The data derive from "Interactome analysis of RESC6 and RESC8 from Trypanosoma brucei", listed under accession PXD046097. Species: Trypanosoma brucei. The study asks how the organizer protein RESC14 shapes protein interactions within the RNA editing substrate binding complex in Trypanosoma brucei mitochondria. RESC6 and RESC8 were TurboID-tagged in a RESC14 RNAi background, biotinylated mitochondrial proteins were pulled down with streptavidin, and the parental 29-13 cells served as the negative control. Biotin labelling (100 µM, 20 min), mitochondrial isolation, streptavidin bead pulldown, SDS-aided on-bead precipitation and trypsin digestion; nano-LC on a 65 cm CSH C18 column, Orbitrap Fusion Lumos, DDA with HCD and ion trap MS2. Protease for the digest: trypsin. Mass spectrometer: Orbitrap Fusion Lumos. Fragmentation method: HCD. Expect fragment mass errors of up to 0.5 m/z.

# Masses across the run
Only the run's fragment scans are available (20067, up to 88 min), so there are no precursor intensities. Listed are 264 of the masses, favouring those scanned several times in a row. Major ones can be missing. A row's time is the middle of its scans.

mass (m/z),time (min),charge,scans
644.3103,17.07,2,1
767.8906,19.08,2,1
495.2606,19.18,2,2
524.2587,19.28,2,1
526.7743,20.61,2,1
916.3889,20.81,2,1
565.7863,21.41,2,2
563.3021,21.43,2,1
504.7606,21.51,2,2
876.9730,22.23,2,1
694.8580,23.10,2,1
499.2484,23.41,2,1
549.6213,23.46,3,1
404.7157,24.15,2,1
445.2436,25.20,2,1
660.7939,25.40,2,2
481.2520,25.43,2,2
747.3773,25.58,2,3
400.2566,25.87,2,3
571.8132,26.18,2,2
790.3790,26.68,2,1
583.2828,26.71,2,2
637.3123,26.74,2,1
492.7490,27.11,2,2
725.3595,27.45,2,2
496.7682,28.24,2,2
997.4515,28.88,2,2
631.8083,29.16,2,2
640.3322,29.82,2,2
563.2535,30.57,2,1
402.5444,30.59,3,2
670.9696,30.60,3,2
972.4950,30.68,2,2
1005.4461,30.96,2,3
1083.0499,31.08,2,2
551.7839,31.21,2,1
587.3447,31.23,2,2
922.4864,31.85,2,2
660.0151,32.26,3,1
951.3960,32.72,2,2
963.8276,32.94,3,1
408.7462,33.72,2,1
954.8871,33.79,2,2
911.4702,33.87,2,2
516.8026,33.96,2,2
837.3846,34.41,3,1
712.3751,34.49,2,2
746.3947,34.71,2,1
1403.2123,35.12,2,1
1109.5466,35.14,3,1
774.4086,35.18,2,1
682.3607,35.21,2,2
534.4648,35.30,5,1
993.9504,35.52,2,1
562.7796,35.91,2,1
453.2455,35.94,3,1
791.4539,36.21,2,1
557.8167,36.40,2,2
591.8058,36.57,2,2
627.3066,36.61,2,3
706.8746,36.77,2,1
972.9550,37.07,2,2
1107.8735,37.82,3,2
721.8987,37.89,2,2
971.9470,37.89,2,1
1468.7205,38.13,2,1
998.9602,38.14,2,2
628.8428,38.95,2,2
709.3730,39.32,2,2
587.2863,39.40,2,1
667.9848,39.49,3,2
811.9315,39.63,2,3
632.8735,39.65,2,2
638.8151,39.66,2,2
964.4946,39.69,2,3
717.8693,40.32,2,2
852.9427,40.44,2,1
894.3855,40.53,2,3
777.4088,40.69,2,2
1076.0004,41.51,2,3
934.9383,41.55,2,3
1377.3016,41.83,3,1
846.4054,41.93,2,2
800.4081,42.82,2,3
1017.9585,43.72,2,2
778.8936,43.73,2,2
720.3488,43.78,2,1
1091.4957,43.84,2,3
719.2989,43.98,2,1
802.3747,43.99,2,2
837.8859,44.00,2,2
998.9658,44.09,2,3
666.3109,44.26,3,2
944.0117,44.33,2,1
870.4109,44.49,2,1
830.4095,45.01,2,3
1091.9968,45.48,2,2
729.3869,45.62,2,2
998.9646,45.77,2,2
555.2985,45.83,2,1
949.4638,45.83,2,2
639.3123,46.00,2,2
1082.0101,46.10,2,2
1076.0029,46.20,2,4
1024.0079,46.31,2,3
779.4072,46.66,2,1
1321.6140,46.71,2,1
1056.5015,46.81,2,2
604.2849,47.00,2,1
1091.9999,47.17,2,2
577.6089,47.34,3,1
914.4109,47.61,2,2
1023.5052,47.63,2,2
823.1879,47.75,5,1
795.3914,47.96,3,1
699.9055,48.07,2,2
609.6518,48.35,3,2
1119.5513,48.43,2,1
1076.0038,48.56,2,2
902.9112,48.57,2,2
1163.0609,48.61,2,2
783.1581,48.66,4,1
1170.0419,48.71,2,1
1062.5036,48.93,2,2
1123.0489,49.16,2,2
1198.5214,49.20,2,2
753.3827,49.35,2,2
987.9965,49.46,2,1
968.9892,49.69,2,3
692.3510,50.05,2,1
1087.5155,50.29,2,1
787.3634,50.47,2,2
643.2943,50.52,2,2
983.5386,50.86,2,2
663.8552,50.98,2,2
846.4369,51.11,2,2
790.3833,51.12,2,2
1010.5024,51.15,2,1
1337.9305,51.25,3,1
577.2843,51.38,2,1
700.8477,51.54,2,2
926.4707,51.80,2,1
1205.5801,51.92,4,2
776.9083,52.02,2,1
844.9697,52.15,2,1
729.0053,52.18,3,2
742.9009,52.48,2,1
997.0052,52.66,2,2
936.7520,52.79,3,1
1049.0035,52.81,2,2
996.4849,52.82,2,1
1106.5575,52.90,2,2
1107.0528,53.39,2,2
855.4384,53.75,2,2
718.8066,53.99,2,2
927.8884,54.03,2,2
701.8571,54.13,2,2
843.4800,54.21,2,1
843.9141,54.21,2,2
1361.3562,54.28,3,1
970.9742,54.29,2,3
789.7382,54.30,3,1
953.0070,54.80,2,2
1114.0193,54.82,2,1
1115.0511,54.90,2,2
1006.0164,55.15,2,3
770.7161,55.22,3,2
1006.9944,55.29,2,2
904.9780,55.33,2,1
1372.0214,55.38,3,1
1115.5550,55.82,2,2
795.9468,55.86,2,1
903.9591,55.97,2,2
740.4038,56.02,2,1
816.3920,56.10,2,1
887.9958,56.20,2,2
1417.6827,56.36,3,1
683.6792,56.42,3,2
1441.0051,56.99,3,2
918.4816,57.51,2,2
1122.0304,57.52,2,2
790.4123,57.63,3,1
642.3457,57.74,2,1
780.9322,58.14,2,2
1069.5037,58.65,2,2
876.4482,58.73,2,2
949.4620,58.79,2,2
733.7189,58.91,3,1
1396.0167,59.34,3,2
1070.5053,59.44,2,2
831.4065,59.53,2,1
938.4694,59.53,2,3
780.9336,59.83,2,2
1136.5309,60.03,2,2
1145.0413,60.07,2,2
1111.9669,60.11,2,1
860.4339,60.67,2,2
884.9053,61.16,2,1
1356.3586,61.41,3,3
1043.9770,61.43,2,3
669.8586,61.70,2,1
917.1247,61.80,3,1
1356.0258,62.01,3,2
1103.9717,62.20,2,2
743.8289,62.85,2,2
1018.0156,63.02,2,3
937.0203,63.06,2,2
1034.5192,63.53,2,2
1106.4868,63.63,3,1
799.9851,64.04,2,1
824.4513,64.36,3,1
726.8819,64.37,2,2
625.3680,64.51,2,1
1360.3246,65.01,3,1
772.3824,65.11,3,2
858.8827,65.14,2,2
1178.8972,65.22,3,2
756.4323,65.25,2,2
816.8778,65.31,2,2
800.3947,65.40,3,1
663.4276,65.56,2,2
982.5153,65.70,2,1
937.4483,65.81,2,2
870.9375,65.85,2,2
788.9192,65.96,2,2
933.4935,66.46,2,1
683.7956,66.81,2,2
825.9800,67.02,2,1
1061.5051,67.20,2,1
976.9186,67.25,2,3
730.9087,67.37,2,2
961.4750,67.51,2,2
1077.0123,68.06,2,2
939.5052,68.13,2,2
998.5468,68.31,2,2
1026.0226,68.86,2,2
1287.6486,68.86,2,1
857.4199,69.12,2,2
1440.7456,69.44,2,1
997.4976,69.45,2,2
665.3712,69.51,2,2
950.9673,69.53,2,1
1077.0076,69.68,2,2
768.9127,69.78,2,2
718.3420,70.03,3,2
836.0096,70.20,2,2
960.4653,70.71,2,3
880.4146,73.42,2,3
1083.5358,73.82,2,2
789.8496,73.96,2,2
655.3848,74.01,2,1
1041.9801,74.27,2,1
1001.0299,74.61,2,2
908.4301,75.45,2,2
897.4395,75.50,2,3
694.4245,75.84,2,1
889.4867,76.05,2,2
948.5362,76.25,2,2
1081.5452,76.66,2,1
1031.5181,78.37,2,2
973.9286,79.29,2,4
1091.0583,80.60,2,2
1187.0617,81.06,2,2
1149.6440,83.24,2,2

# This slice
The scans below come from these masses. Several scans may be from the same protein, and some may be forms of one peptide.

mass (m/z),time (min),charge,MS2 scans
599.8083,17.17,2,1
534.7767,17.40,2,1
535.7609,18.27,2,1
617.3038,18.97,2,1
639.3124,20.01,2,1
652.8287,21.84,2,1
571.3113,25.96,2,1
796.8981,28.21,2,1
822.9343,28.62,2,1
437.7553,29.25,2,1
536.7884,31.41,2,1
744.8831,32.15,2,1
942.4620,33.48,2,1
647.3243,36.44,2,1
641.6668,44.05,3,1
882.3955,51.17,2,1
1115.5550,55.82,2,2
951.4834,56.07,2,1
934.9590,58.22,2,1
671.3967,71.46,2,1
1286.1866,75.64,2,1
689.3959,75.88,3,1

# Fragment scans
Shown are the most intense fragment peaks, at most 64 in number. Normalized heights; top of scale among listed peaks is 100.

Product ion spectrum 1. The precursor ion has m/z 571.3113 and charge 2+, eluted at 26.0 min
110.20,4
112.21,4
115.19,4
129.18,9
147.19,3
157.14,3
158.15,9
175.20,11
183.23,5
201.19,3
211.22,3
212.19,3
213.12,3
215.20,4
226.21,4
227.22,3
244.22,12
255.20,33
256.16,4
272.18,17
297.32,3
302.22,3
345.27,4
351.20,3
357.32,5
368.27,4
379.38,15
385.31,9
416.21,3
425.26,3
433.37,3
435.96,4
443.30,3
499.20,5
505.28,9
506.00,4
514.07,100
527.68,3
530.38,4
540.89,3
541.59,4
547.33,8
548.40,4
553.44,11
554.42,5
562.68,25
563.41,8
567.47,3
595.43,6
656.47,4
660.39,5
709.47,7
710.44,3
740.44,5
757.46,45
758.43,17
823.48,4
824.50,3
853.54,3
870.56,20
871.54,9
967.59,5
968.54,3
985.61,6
Peaks accounted for: y1 at 175.20, y4 at 433.37, y5 at 547.33, y6 at 660.39, y7 at 757.46, y7 2+ at 379.38, y8 at 870.56, y9 2+ at 514.07, b2 at 272.18, b3 at 385.31, b5 at 595.43, b6 at 709.47, b7 at 823.48, b9 at 967.59, y1-H2O at 157.14, y1-NH3 at 158.15, y2-NH3 at 215.20, y3-NH3 at 302.22, y4-NH3 at 416.21, y5-NH3 at 530.38, y7-NH3 at 740.44, y8-NH3 at 853.54, b2-NH3 at 255.20, b3-NH3 at 368.27, a2 at 244.22, a3 at 357.32, a5 at 567.47, precursor-H2O 2+ at 562.68, b6 13C at 710.44, y7 13C at 758.43, b7 13C at 824.50, y8 13C at 871.54, b9 13C at 968.54
First choice: DRLPLNNSGR
Confidence: 0.99
Source protein: Fatty acyl CoA synthetase 3 (Tb09.160.2810, Q38FB8)

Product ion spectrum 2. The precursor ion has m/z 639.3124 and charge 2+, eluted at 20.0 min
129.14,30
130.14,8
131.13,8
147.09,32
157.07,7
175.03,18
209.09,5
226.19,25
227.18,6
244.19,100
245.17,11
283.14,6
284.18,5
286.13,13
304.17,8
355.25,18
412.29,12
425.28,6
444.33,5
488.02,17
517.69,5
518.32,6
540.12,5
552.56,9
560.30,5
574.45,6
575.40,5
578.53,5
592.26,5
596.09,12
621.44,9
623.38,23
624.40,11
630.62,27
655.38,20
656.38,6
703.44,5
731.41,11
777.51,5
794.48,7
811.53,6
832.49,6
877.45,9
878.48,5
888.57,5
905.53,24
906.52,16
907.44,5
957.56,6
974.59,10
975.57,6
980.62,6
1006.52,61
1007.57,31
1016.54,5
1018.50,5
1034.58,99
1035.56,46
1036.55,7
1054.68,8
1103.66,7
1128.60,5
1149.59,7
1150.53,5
Peaks accounted for: y2 at 244.19, y6 at 655.38, y7 at 811.53, y8 at 974.59, y8 2+ at 488.02, y9 2+ at 552.56, y10 2+ at 596.09, b2 at 175.03, b3 at 304.17, b5 at 623.38, b7 at 777.51, b8 at 905.53, b9 at 1034.58, y1-H2O at 129.14, y2-H2O at 226.19, y3-H2O at 355.25, y7-NH3 at 794.48, y8-NH3 at 957.56, b2-H2O at 157.07, b3-H2O at 286.13, b6-NH3 at 703.44, b8-NH3 at 888.57, b9-H2O at 1016.54, a8 at 877.45, y1 or a2 at 147.09, precursor-H2O 2+ at 630.62, b5 13C at 624.40, y6 13C at 656.38, b8 13C at 906.52, y8 13C at 975.57, b9 13C at 1035.56
First choice: SSEYRPGQEPK
Confidence: 0.99
Source protein: Dynein heavy chain, putative (Tb03.27F10.490, Q57WX6)

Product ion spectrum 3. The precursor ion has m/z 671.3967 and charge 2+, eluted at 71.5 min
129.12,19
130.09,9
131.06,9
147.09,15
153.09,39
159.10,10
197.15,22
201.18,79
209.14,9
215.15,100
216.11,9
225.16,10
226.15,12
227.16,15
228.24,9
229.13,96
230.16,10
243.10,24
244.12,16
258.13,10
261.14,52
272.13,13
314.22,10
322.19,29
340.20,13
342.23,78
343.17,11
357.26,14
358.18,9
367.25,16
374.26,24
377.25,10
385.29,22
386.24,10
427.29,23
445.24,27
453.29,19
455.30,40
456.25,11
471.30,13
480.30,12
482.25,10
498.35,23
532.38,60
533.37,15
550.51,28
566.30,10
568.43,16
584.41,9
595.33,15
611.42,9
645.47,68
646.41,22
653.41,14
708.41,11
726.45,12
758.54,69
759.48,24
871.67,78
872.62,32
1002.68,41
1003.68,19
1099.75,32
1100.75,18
Peaks accounted for: y1 at 147.09, y2 at 261.14, y3 at 374.26, y4 at 445.24, y5 at 532.38, y6 at 645.47, y7 at 758.54, y8 at 871.67, y9 at 1002.68, y10 at 1099.75, y10 2+ at 550.51, b2 at 243.10, b3 at 340.20, b4 at 471.30, b5 at 584.41, y1-H2O at 129.12, y3-NH3 at 357.26, y4-H2O at 427.29, b2-H2O at 225.16, b3-H2O at 322.19, b4-H2O at 453.29, b5-H2O at 566.30, a2 at 215.15, y5 13C at 533.37, y6 13C at 646.41, y7 13C at 759.48, y8 13C at 872.62, y9 13C at 1003.68, y10 13C at 1100.75
First choice: ELPMLLISAINK
Confidence: 0.99
Source protein: Dynein heavy chain, putative (Tb03.27F10.490, Q57WX6)

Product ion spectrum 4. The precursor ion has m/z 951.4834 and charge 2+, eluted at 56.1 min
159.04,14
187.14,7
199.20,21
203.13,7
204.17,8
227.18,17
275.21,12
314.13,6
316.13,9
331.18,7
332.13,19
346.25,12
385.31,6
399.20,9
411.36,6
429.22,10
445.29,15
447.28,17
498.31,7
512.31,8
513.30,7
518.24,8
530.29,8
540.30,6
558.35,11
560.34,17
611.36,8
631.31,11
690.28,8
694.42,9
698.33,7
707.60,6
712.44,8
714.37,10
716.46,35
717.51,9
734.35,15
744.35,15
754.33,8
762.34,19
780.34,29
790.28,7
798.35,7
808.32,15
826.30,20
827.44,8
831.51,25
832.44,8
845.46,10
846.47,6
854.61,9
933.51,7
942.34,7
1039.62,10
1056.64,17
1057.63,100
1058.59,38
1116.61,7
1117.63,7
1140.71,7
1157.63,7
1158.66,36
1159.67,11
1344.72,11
Peaks accounted for: y2 at 204.17, y3 at 275.21, y4 at 346.25, y5 at 447.28, y6 at 560.34, y8 at 716.46, y9 at 831.51, y11 at 1057.63, y12 at 1158.66, y13 at 1344.72, b2 at 227.18, b3 at 314.13, b4 at 429.22, b5 at 558.35, b6 at 744.35, b7 at 845.46, y2-NH3 at 187.14, y11-H2O at 1039.62, y12-H2O at 1140.71, b4-H2O at 411.36, b5-H2O at 540.30, a2 at 199.20, a5 at 530.29, immonium W at 159.04, y8 13C at 717.51, y9 13C at 832.44, b7 13C at 846.47, y11 13C at 1058.59, y12 13C at 1159.67
First choice: LLSDEWTPEN[+0.9840]GVLTAAGK
Confidence: 0.98
Source protein: a variant or close relative of Fatty acyl CoA synthetase 3 (Tb09.160.2810, Q38FB8)

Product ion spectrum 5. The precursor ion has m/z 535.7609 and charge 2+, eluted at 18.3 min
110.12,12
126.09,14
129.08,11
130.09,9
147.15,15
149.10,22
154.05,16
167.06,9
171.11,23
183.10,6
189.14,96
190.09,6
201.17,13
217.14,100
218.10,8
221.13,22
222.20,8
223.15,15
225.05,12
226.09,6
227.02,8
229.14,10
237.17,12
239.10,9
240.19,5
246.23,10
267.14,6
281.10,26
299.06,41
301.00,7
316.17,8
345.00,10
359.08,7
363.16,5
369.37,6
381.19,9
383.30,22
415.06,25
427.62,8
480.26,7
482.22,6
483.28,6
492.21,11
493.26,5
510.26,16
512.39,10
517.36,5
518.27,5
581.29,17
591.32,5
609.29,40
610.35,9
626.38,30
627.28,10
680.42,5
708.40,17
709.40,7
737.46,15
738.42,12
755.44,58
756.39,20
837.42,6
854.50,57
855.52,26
Peaks accounted for: y1 at 147.15, y2 at 246.23, y3 at 383.30, y4 at 512.39, y5 at 626.38, y6 at 755.44, y7 at 854.50, b2 at 217.14, b3 at 316.17, y1-H2O at 129.08, y7-NH3 at 837.42, y8-H2O 2+ at 483.28, a2 at 189.14, immonium H at 110.12, y5 13C at 627.28, y6 13C at 756.39, y7 13C at 855.52
First choice: SEVENEHVK
Confidence: 0.99
Source protein: Fatty acyl CoA synthetase 3 (Tb09.160.2810, Q38FB8)

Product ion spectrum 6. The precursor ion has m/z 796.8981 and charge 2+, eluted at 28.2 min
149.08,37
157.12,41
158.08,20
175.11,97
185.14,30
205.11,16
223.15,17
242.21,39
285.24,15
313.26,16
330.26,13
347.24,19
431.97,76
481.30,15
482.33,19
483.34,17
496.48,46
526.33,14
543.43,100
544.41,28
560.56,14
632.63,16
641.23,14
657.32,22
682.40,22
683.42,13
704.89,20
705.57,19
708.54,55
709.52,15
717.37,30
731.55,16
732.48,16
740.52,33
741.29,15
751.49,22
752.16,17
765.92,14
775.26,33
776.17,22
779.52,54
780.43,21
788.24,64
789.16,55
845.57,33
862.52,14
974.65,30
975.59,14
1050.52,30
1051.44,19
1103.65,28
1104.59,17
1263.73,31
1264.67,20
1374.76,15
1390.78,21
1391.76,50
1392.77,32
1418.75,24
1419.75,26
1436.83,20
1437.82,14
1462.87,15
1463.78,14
Peaks accounted for: y1 at 175.11, y3 at 347.24, y5 at 543.43, y7 at 862.52, y7 2+ at 431.97, y8 2+ at 496.48, y12 2+ at 704.89, y13 2+ at 740.52, b2 at 185.14, b3 at 242.21, b4 at 313.26, b9 at 1050.52, b13 at 1418.75, y3-NH3 at 330.26, y5-NH3 at 526.33, y6-NH3 at 682.40, y8-NH3 at 974.65, y9-NH3 at 1103.65, a4 at 285.24, a2 or y1-H2O at 157.12, y13-H2O 2+ or b7 at 731.55, y12-H2O or a13 at 1390.78, precursor-H2O 2+ at 788.24, y5 13C at 544.41, y8-NH3 13C at 975.59, b9 13C at 1051.44, y9-NH3 13C at 1104.59, b13 13C at 1419.75
First choice: IAGAC[+57.0215]EEYRPVATR
Confidence: 0.99
Source protein: Dynein heavy chain, putative (Tb03.27F10.490, Q57WX6)

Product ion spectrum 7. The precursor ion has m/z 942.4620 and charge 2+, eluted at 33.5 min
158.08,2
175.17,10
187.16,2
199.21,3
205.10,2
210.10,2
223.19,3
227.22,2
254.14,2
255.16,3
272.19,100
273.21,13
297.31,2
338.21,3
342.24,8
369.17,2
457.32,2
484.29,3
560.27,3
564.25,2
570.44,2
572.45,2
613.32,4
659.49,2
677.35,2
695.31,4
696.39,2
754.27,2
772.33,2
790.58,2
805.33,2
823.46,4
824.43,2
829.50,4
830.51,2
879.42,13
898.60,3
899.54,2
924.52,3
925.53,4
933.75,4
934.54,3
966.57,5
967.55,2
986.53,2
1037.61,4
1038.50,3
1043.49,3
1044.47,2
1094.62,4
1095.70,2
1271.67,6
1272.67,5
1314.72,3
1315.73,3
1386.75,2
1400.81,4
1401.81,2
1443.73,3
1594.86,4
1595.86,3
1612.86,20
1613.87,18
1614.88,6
Peaks accounted for: y1 at 175.17, y2 at 272.19, y4 at 484.29, y5 at 613.32, y8 at 966.57, y9 at 1094.62, y11 at 1314.72, y12 at 1443.73, b2 at 227.22, b3 at 342.24, b5 at 570.44, b11 at 1271.67, b12 at 1400.81, b14 at 1612.86, y2-H2O at 254.14, y2-NH3 at 255.16, b9-H2O at 1037.61, b14-H2O at 1594.86, a2 at 199.21, precursor-H2O 2+ at 933.75, y8 13C at 967.55, b9-H2O 13C at 1038.50, y9 13C at 1095.70, b11 13C at 1272.67, y11 13C at 1315.73, b12 13C at 1401.81, b14 13C at 1613.87
First choice: LLDVEGYKHTDEPDPR
Confidence: 0.99
Source protein: Fatty acyl CoA synthetase 3 (Tb09.160.2810, Q38FB8)

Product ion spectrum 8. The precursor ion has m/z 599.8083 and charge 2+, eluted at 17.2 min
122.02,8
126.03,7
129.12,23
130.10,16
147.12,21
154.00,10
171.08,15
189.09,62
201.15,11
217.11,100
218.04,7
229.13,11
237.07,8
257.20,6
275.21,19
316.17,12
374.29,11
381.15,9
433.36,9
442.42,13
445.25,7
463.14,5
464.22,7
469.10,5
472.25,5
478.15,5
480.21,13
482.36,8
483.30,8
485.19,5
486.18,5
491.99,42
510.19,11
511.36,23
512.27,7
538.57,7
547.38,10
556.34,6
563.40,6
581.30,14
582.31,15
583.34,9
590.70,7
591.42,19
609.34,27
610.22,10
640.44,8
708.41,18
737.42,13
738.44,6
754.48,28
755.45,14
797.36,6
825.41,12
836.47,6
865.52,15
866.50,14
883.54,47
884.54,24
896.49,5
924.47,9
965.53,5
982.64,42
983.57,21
Compared with scan 5, the neutral mass is about 128.09 Da heavier. Shared peaks include scan 5's b2, b3 and y1. Shifted by that mass: scan 5's y2 to 374.29 (y3 here), y3 to 511.36 (y4 here), y4 to 640.44 (y5 here), y5 to 754.48 (y6 here), y6 to 883.54 (y7 here).
Peaks accounted for: y1 at 147.12, y2 at 275.21, y3 at 374.29, y4 at 511.36, y5 at 640.44, y6 at 754.48, y7 at 883.54, y7 2+ at 442.42, y8 at 982.64, y8 2+ at 491.99, y9 2+ at 556.34, b2 at 217.11, b3 at 316.17, b4 at 445.25, b7 at 825.41, b8 at 924.47, y1-H2O at 129.12, y2-H2O at 257.20, y6-NH3 at 737.42, y7-H2O at 865.52, y8-NH3 at 965.53, a2 at 189.09, a7 at 797.36, a8 at 896.49, y4 13C at 512.27, y6-NH3 13C at 738.44, y6 13C at 755.45, y7 13C at 884.54, y8 13C at 983.57
First choice: SEVENEHVKK
Confidence: 0.99
Source protein: Fatty acyl CoA synthetase 3 (Tb09.160.2810, Q38FB8)

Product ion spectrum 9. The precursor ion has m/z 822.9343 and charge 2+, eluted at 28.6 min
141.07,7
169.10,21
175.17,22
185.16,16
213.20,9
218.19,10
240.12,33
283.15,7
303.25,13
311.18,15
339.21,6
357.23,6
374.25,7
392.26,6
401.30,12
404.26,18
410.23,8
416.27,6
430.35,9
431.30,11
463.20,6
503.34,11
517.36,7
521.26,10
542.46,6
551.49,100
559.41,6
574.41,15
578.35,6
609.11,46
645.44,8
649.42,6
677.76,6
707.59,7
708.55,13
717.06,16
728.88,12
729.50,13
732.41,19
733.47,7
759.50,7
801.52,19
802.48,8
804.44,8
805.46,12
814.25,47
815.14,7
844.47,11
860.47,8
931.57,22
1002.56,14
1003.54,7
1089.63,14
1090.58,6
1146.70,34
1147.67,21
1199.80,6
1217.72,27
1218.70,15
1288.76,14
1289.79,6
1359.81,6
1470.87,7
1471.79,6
Peaks accounted for: y1 at 175.17, y3 at 430.35, y4 at 559.41, y6 at 801.52, y9 2+ at 551.49, y10 2+ at 609.11, y12 2+ at 717.06, b2 at 213.20, b7 at 729.50, b8 at 844.47, b13 at 1470.87, y10-NH3 at 1199.80, a2 at 185.16, a4 at 401.30, precursor-H2O 2+ at 814.25, y6 13C at 802.48, b13 13C at 1471.79
First choice: LVTDDGKDIEEVRR
Confidence: 0.99
Source protein: Fatty acyl CoA synthetase 3 (Tb09.160.2810, Q38FB8)

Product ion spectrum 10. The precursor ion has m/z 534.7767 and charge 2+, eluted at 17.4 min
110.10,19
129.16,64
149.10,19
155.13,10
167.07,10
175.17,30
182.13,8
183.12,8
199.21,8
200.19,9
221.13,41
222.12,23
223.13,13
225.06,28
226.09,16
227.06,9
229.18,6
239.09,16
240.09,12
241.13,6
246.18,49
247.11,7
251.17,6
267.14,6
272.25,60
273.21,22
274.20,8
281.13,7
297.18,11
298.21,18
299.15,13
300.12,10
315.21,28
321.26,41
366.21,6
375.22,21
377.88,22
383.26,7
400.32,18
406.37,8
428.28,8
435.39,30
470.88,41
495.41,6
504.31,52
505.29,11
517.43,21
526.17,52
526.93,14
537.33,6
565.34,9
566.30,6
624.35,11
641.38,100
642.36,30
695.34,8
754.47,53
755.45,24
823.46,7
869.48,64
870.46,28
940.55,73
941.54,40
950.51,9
Peaks accounted for: y1 at 175.17, y2 at 246.18, y3 at 375.22, y4 at 504.31, y5 at 641.38, y5 2+ at 321.26, y6 at 754.47, y6 2+ at 377.88, y7 at 869.48, y7 2+ at 435.39, y8 at 940.55, y8 2+ at 470.88, b2 at 200.19, b3 at 315.21, b4 at 428.28, b5 at 565.34, b7 at 823.46, y2-NH3 at 229.18, y5-NH3 at 624.35, b2-H2O at 182.13, b3-H2O at 297.18, b3-NH3 at 298.21, a4 at 400.32, a5 at 537.33, precursor-H2O 2+ at 526.17, immonium H at 110.10, y4 13C at 505.29, y5 13C at 642.36, y6 13C at 755.45, y7 13C at 870.46, y8 13C at 941.54
First choice: KADIHEEAR
Confidence: 0.99
Source protein: Dynein heavy chain, putative (Tb03.27F10.490, Q57WX6)

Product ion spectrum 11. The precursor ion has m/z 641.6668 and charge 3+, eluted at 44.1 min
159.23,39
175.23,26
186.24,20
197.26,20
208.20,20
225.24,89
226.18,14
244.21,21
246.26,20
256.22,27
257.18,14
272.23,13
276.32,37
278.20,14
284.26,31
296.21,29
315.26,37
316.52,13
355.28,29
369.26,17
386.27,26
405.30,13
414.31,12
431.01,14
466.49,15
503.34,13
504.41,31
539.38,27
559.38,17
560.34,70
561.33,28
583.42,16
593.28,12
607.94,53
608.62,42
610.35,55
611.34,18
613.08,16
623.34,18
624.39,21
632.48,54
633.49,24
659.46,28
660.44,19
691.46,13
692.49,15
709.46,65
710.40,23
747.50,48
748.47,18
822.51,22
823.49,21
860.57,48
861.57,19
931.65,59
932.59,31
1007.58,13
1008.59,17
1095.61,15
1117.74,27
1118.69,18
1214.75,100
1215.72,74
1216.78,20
Peaks accounted for: y1 at 175.23, y2 at 276.32, y3 at 405.30, y4 at 504.41, y5 at 632.48, y6 at 747.50, y7 at 860.57, y7 2+ at 431.01, y8 at 931.65, y8 2+ at 466.49, y9 at 1117.74, y9 2+ at 559.38, y10 at 1214.75, y10 2+ at 607.94, y16 3+ at 613.08, b2 at 225.24, b3 at 296.21, b5 at 539.38, b6 at 610.35, b7 at 709.46, b7 2+ at 355.28, b3-H2O at 278.20, b7-H2O at 691.46, a2 at 197.26, immonium W at 159.23, b6 13C at 611.34, y5 13C at 633.49, y6 13C at 748.47, y7 13C at 861.57, y8 13C at 932.59, y9 13C at 1118.69, y10 13C at 1215.72
First choice: SHANEAVPWALDKVETR
Confidence: 0.99
Source protein: Dynein heavy chain, putative (Tb03.27F10.490, Q57WX6)

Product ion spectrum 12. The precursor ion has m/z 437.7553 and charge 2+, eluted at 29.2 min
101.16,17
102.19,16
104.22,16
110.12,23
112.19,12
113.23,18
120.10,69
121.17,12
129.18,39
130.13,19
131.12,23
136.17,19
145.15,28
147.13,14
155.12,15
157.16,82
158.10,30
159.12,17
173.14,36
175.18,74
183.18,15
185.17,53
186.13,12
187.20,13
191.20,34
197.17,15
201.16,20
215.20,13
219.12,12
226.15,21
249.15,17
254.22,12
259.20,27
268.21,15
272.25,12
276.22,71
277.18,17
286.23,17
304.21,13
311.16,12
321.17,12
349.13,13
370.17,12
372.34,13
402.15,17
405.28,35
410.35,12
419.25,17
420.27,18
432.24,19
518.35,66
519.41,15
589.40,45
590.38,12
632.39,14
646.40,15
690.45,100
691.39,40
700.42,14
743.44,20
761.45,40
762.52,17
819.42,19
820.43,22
Peaks accounted for: y1 at 175.18, y2 at 276.22, y3 at 405.28, y4 at 518.35, y5 at 589.40, y6 at 690.45, y7 at 761.45, b2 at 185.17, b3 at 286.23, b7 at 700.42, y2-NH3 at 259.20, y7-H2O at 743.44, b3-H2O at 268.21, a2 at 157.16, y4 13C at 519.41, y5 13C at 590.38, y6 13C at 691.39, y7 13C at 762.52
First choice: LATALETR
Confidence: 0.99
Source protein: Dynein heavy chain, putative (Tb03.27F10.490, Q57WX6)

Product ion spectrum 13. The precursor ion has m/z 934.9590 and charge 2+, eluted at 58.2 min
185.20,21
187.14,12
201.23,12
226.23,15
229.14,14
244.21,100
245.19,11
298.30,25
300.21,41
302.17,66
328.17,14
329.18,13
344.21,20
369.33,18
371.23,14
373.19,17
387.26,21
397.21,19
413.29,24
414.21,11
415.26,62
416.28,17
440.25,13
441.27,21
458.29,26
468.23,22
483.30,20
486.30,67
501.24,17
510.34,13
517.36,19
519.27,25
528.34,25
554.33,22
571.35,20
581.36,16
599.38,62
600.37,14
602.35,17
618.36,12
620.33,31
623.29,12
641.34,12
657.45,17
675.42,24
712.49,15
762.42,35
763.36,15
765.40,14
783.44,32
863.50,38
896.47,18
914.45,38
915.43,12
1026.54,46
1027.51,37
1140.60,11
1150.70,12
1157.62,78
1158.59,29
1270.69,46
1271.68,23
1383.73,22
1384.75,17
Peaks accounted for: y2 at 244.21, y4 at 416.28, y5 at 517.36, y6 at 618.36, y7 at 675.42, y8 at 762.42, y9 at 863.50, y10 at 1026.54, y11 at 1157.62, y12 at 1270.69, y13 at 1383.73, b2 at 187.14, b3 at 302.17, b4 at 415.26, b5 at 486.30, b6 at 599.38, b7 at 712.49, y2-H2O at 226.23, y7-H2O at 657.45, y11-NH3 at 1140.60, b4-H2O at 397.21, b5-H2O at 468.23, b6-H2O at 581.36, a4 at 387.26, a5 at 458.29, a6 at 571.35, y8 13C at 763.36, y10 13C at 1027.51, y11 13C at 1158.59, y12 13C at 1271.68, y13 13C at 1384.75
First choice: ADDLALIMYTSGTTGDPK
Confidence: 0.99
Source protein: Fatty acyl CoA synthetase 3 (Tb09.160.2810, Q38FB8)

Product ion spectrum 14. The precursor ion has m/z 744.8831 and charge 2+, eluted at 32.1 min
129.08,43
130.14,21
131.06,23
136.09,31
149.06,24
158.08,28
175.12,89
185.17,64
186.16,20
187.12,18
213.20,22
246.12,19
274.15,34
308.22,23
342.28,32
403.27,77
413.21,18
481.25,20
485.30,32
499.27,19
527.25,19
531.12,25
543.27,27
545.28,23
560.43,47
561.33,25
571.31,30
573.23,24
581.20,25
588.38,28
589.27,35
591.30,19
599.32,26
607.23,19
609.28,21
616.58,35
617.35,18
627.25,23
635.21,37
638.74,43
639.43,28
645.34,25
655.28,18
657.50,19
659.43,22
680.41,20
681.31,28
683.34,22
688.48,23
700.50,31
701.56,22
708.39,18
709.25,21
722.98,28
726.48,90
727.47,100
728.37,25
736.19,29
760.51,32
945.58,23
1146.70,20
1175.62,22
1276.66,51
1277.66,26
Against scan 9, this peptide measures about 156.10 Da lighter. The peaks in common include scan 9's b2 and y1. Moved by the same mass, divided by the ion's charge: that scan's y3 to 274.15 (y2 here), y4 to 403.27 (y3 here), y6 to 645.34 (y5 here), y12 2+ to 638.74 (y11 2+ here).
Peaks accounted for: y1 at 175.12, y2 at 274.15, y3 at 403.27, y5 at 645.34, y6 at 760.51, y8 at 945.58, y10 at 1175.62, y10 2+ at 588.38, y11 at 1276.66, y11 2+ at 638.74, y12 2+ at 688.48, b2 at 213.20, a2 at 185.17, precursor-H2O 2+ at 736.19, y11 13C at 1277.66
First choice: LVTDDGKDIEEVR
Confidence: 0.99
Source protein: Fatty acyl CoA synthetase 3 (Tb09.160.2810, Q38FB8)

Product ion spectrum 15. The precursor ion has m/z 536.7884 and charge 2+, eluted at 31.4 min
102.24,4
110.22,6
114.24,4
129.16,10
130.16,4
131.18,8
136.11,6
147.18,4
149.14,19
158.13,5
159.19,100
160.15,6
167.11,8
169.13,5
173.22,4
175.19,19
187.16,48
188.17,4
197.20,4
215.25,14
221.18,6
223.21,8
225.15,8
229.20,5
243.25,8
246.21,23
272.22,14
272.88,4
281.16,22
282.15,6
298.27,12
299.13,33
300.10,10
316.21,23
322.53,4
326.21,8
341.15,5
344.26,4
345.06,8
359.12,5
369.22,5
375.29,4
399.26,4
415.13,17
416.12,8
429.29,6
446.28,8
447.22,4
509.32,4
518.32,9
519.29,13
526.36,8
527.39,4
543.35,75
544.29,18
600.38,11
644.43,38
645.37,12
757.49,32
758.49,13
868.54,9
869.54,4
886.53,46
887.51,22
Peaks accounted for: y1 at 175.19, y2 at 246.21, y3 at 375.29, y4 at 446.28, y5 at 543.35, y5 2+ at 272.22, y6 at 644.43, y7 at 757.49, y8 at 886.53, b2 at 187.16, b3 at 316.21, y1-NH3 at 158.13, y2-NH3 at 229.20, y5-NH3 at 526.36, y8-H2O at 868.54, b2-H2O at 169.13, b3-H2O at 298.27, a2 at 159.19, y5 13C at 544.29, y6 13C at 645.37, y7 13C at 758.49, y8 13C at 887.51
First choice: SVELTPAEAR
Confidence: 0.99
Source protein: Paraflagellar rod component (Tb08.30K1.530, Q57TU7)

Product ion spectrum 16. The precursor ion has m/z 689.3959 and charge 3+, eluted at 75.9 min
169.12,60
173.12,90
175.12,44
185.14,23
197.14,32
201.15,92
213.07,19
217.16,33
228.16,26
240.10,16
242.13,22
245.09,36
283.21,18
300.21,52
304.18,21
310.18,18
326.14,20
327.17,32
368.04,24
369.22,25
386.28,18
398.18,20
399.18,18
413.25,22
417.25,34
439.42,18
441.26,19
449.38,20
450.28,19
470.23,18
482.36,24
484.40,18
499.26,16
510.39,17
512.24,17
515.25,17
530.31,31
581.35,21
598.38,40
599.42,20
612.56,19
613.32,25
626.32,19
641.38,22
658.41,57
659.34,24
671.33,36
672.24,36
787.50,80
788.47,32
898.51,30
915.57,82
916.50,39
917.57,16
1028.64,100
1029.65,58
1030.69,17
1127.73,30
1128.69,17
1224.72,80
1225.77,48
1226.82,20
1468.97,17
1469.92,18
Peaks accounted for: y1 at 175.12, y2 at 304.18, y3 at 417.25, y4 at 530.31, y5 at 658.41, y6 at 787.50, y7 at 915.57, y8 at 1028.64, y9 at 1127.73, y10 at 1224.72, y10 2+ at 613.32, y12 at 1468.97, b2 at 201.15, b3 at 300.21, b4 at 413.25, b6 at 598.38, b9 2+ at 470.23, y5-NH3 at 641.38, y7-NH3 at 898.51, b5-NH3 at 510.39, b6-NH3 at 581.35, a2 at 173.12, b6 13C at 599.42, y5 13C at 659.34, y6 13C at 788.47, y7 13C at 916.50, y8 13C at 1029.65, y9 13C at 1128.69, y10 13C at 1225.77, y12 13C at 1469.92
First choice: SLVLNAPFPVLQEQLIER
Confidence: 0.99
Source protein: Paraflagellar rod component (Tb08.30K1.530, Q57TU7)

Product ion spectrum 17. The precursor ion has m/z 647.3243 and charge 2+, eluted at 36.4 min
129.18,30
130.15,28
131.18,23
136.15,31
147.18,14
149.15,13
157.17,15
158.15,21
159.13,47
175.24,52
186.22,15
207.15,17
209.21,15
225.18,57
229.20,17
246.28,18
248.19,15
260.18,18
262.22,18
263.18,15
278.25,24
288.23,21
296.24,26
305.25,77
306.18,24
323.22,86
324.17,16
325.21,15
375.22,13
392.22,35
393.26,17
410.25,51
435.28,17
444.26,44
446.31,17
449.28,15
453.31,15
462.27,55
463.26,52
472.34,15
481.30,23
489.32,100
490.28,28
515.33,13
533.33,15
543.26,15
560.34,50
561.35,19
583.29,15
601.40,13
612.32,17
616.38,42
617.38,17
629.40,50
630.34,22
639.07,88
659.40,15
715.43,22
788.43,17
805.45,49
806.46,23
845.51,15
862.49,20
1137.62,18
Peaks accounted for: y1 at 175.24, y2 at 246.28, y4 at 489.32, y7 at 845.51, y9 at 1137.62, b3 at 449.28, b6 at 805.45, b7 at 862.49, y1-H2O at 157.17, y1-NH3 at 158.15, y2-NH3 at 229.20, y4-NH3 at 472.34, b6-NH3 at 788.43, a1 at 129.18, b4-NH3 or b9 2+ at 560.34, immonium Y at 136.15, immonium W at 159.13, y4 13C at 490.28, b6 13C at 806.46
First choice: RYEQLDGWAR
Confidence: 0.99
Source protein: Dynein heavy chain, putative (Tb03.27F10.490, Q57WX6)

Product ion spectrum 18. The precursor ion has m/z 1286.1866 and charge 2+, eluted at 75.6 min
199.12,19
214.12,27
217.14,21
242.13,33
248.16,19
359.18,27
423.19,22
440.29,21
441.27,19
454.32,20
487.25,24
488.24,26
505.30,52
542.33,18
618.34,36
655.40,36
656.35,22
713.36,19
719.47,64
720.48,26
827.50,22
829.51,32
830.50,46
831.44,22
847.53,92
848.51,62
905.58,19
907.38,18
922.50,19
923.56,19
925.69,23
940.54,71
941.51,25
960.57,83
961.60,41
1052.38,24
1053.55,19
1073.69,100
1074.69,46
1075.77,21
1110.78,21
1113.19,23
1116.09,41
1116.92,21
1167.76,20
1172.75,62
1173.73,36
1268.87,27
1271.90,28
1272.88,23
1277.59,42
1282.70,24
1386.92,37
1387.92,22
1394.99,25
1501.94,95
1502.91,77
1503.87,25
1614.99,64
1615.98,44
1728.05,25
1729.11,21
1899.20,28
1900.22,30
Peaks accounted for: y2 at 248.16, y4 at 505.30, y5 at 618.34, y6 at 719.47, y7 at 847.53, y8 at 960.57, y9 at 1073.69, y10 at 1172.75, y11 at 1271.90, y12 at 1386.92, y13 at 1501.94, y14 at 1614.99, y15 at 1728.05, y17 at 1899.20, b2 at 242.13, y3-H2O at 359.18, y4-H2O at 487.25, y4-NH3 at 488.24, y7-H2O at 829.51, y7-NH3 at 830.50, y20-H2O 2+ at 1113.19, b4-H2O at 440.29, b6-H2O at 655.40, b7-NH3 at 713.36, b8-NH3 at 827.50, b9-NH3 at 940.54, b12-H2O at 1282.70, a2 at 214.12, precursor-H2O 2+ at 1277.59, y6 13C at 720.48, y7-NH3 13C at 831.44, y7 13C at 848.51, b9-NH3 13C at 941.51, y8 13C at 961.60, y9 13C at 1074.69, y10 13C at 1173.73, y11 13C at 1272.88, y12 13C at 1387.92, y13 13C at 1502.91, y14 13C at 1615.98, y15 13C at 1729.11, y17 13C at 1900.22
First choice: QLSESQGNLIDDVVLIQTLQETK
Confidence: 0.99
Source protein: Dynein heavy chain, putative (Tb03.27F10.490, Q57WX6)

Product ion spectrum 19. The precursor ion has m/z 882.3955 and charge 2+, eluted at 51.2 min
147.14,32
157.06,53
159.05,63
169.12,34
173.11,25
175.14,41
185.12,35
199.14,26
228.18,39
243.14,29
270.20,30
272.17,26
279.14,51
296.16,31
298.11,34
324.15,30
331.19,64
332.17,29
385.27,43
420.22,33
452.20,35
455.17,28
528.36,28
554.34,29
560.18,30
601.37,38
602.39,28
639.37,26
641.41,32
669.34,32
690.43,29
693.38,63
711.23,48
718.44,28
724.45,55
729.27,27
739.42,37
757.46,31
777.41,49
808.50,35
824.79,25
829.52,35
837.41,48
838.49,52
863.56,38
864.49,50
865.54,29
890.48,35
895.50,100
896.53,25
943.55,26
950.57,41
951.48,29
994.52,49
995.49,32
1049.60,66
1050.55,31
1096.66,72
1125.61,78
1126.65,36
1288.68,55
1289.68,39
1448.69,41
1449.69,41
Peaks accounted for: y1 at 175.14, y4 at 452.20, y6 at 693.38, y7 at 808.50, y8 at 895.50, y9 at 994.52, y10 at 1125.61, y11 at 1288.68, y12 at 1448.69, y14 2+ at 824.79, b5 at 639.37, y3-NH3 at 272.17, y10-H2O 2+ at 554.34, b2-H2O at 199.14, b3-H2O at 298.11, y8 13C at 896.53, y9 13C at 995.49, y10 13C at 1126.65, y11 13C at 1289.68, y12 13C at 1449.69
First choice: DTVC[+57.0215]YMVSDIQYGGR
Confidence: 0.99
Source protein: Dynein heavy chain, putative (Tb03.27F10.490, Q57WX6)

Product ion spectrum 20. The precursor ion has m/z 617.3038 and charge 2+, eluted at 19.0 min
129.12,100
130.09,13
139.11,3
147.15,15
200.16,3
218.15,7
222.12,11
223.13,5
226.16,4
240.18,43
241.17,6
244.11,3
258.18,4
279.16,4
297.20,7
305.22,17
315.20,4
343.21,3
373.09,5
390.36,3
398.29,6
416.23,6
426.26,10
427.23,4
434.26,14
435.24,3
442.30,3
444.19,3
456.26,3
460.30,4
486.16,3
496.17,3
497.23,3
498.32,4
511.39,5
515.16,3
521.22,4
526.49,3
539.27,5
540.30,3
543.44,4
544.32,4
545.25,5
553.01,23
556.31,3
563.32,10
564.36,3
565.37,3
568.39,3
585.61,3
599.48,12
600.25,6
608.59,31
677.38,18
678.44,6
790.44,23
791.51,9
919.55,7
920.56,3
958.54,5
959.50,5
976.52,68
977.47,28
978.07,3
Peaks accounted for: y1 at 147.15, y2 at 218.15, y3 at 305.22, y4 at 434.26, y5 at 563.32, y6 at 677.38, y7 at 790.44, y8 at 919.55, y8 2+ at 460.30, y9 at 976.52, y10 2+ at 553.01, b2 at 258.18, b3 at 315.20, b4 at 444.19, y1-H2O at 129.12, y2-H2O at 200.16, y5-H2O at 545.25, y9-H2O at 958.54, b2-H2O at 240.18, b3-H2O at 297.20, b4-H2O at 426.26, b5-H2O at 539.27, precursor-H2O 2+ at 608.59, y4 13C at 435.24, y5 13C at 564.36, y6 13C at 678.44, y7 13C at 791.51, y8 13C at 920.56, y9 13C at 977.47
First choice: EKGELNEESAK
Confidence: 0.99
Source protein: Dynein heavy chain, putative (Tb03.27F10.490, Q57WX6)

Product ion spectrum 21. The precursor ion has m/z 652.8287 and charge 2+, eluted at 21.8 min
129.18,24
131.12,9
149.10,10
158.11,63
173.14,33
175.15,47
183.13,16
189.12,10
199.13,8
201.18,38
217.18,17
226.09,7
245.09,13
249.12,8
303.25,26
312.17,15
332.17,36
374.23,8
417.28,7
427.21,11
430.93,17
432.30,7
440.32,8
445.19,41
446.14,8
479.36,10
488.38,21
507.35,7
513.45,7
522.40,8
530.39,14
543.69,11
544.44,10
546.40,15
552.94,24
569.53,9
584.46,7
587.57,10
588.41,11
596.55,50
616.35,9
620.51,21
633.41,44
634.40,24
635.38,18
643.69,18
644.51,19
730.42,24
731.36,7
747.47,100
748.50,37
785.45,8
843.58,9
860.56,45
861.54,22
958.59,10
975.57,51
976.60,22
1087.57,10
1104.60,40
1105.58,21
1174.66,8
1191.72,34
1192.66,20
Peaks accounted for: y1 at 175.15, y2 at 303.25, y3 at 432.30, y4 at 546.40, y5 at 633.41, y6 at 747.47, y6 2+ at 374.23, y7 at 860.56, y7 2+ at 430.93, y8 at 975.57, y8 2+ at 488.38, y9 at 1104.60, y9 2+ at 552.94, y10 at 1191.72, y10 2+ at 596.55, b2 at 201.18, b4 at 445.19, y5-NH3 at 616.35, y6-NH3 at 730.42, y9-NH3 at 1087.57, y10-NH3 at 1174.66, b2-H2O at 183.13, b3-H2O at 312.17, b4-H2O at 427.21, a2 at 173.14, a4 at 417.28, a5 at 530.39, precursor-H2O 2+ at 643.69, b4 13C at 446.14, y5 13C at 634.40, y6-NH3 13C at 731.36, y6 13C at 748.50, y7 13C at 861.54, y8 13C at 976.60, y9 13C at 1105.58, y10 13C at 1192.66
First choice: LSEDINSNEKR
Confidence: 0.99
Source protein: Dynein heavy chain, putative (Tb03.27F10.490, Q57WX6)

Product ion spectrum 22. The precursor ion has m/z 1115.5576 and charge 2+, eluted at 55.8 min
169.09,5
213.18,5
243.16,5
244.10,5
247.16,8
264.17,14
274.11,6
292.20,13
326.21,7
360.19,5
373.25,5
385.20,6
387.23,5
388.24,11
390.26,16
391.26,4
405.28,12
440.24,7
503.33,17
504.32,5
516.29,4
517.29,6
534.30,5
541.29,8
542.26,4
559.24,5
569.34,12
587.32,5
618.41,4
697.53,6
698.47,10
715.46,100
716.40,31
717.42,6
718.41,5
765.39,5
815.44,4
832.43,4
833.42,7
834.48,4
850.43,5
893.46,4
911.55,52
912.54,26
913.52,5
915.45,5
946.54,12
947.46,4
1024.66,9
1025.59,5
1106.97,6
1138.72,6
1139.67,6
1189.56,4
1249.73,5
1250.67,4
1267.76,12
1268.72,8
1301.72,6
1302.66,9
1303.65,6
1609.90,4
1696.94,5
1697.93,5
Peaks accounted for: y3 at 390.26, y4 at 503.33, y5 at 618.41, y6 at 715.46, y8 at 911.55, y9 at 1024.66, y10 at 1138.72, y11 at 1267.76, y14 at 1609.90, y15 at 1696.94, b2 at 292.20, b3 at 405.28, b4 at 534.30, b7 at 850.43, y3-NH3 at 373.25, y6-H2O at 697.53, y6-NH3 at 698.47, y8-H2O at 893.46, y11-H2O at 1249.73, b2-H2O at 274.11, b3-H2O at 387.23, b3-NH3 at 388.24, b4-H2O at 516.29, b4-NH3 at 517.29, b7-H2O at 832.43, b7-NH3 at 833.42, b8-NH3 at 946.54, b10-NH3 at 1189.56, b11-H2O at 1301.72, b11-NH3 at 1302.66, a2 at 264.17, y3 13C at 391.26, y4 13C at 504.32, y6 13C at 716.40, b7-NH3 13C at 834.48, y8 13C at 912.54, b8-NH3 13C at 947.46, y9 13C at 1025.59, y11 13C at 1268.72, b11-NH3 13C at 1303.65, y15 13C at 1697.93
First choice: QYIESDNIENLPVPDINEK
Confidence: 0.99
Source protein: Dynein heavy chain, putative (Tb03.27F10.490, Q57WX6)

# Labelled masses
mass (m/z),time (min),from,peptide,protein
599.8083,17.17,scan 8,SEVENEHVKK,Fatty acyl CoA synthetase 3 (Q38FB8)
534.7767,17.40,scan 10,KADIHEEAR,Tb03.27F10.490
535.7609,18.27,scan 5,SEVENEHVK,Fatty acyl CoA synthetase 3 (Q38FB8)
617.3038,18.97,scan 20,EKGELNEESAK,Tb03.27F10.490
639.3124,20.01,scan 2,SSEYRPGQEPK,Tb03.27F10.490
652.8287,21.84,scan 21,LSEDINSNEKR,Tb03.27F10.490
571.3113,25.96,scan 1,DRLPLNNSGR,Fatty acyl CoA synthetase 3 (Q38FB8)
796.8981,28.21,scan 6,IAGAC[+57.0215]EEYRPVATR,Tb03.27F10.490
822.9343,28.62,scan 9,LVTDDGKDIEEVRR,Fatty acyl CoA synthetase 3 (Q38FB8)
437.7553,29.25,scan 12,LATALETR,Tb03.27F10.490
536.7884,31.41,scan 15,SVELTPAEAR,Tb08.30K1.530
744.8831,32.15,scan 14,LVTDDGKDIEEVR,Fatty acyl CoA synthetase 3 (Q38FB8)
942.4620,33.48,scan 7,LLDVEGYKHTDEPDPR,Fatty acyl CoA synthetase 3 (Q38FB8)
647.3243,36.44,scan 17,RYEQLDGWAR,Tb03.27F10.490
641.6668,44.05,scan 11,SHANEAVPWALDKVETR,Tb03.27F10.490
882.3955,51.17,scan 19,DTVC[+57.0215]YMVSDIQYGGR,Tb03.27F10.490
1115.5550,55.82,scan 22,QYIESDNIENLPVPDINEK,Tb03.27F10.490
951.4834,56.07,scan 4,LLSDEWTPEN[+0.9840]GVLTAAGK,a variant or close relative of Fatty acyl CoA synthetase 3 (Q38FB8)
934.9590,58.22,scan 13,ADDLALIMYTSGTTGDPK,Fatty acyl CoA synthetase 3 (Q38FB8)
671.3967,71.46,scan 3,ELPMLLISAINK,Tb03.27F10.490
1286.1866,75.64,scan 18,QLSESQGNLIDDVVLIQTLQETK,Tb03.27F10.490
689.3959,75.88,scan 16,SLVLNAPFPVLQEQLIER,Tb08.30K1.530

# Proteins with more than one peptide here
- Scans 1, 4, 5, 7, 8, 9, 13 and 14: 8 peptides of Fatty acyl CoA synthetase 3 (Tb09.160.2810, Q38FB8) or of its close relatives.
- Scans 2, 3, 6, 10, 11, 12, 17, 18, 19, 20, 21 and 22: 12 peptides of Dynein heavy chain, putative (Tb03.27F10.490, Q57WX6). These scans cover residues 3684-3705, 3716-3738, 3748-3755, 3758-3771, 3920-3938, 4074-4082, 4197-4211, 4450-4459, 4488-4504, 4509-4519 and 4560-4571 of its 4639 residues.
- Scans 15 and 16: 2 peptides of Paraflagellar rod component (Tb08.30K1.530, Q57TU7). These scans cover residues 196-213 and 327-336 of its 607 residues.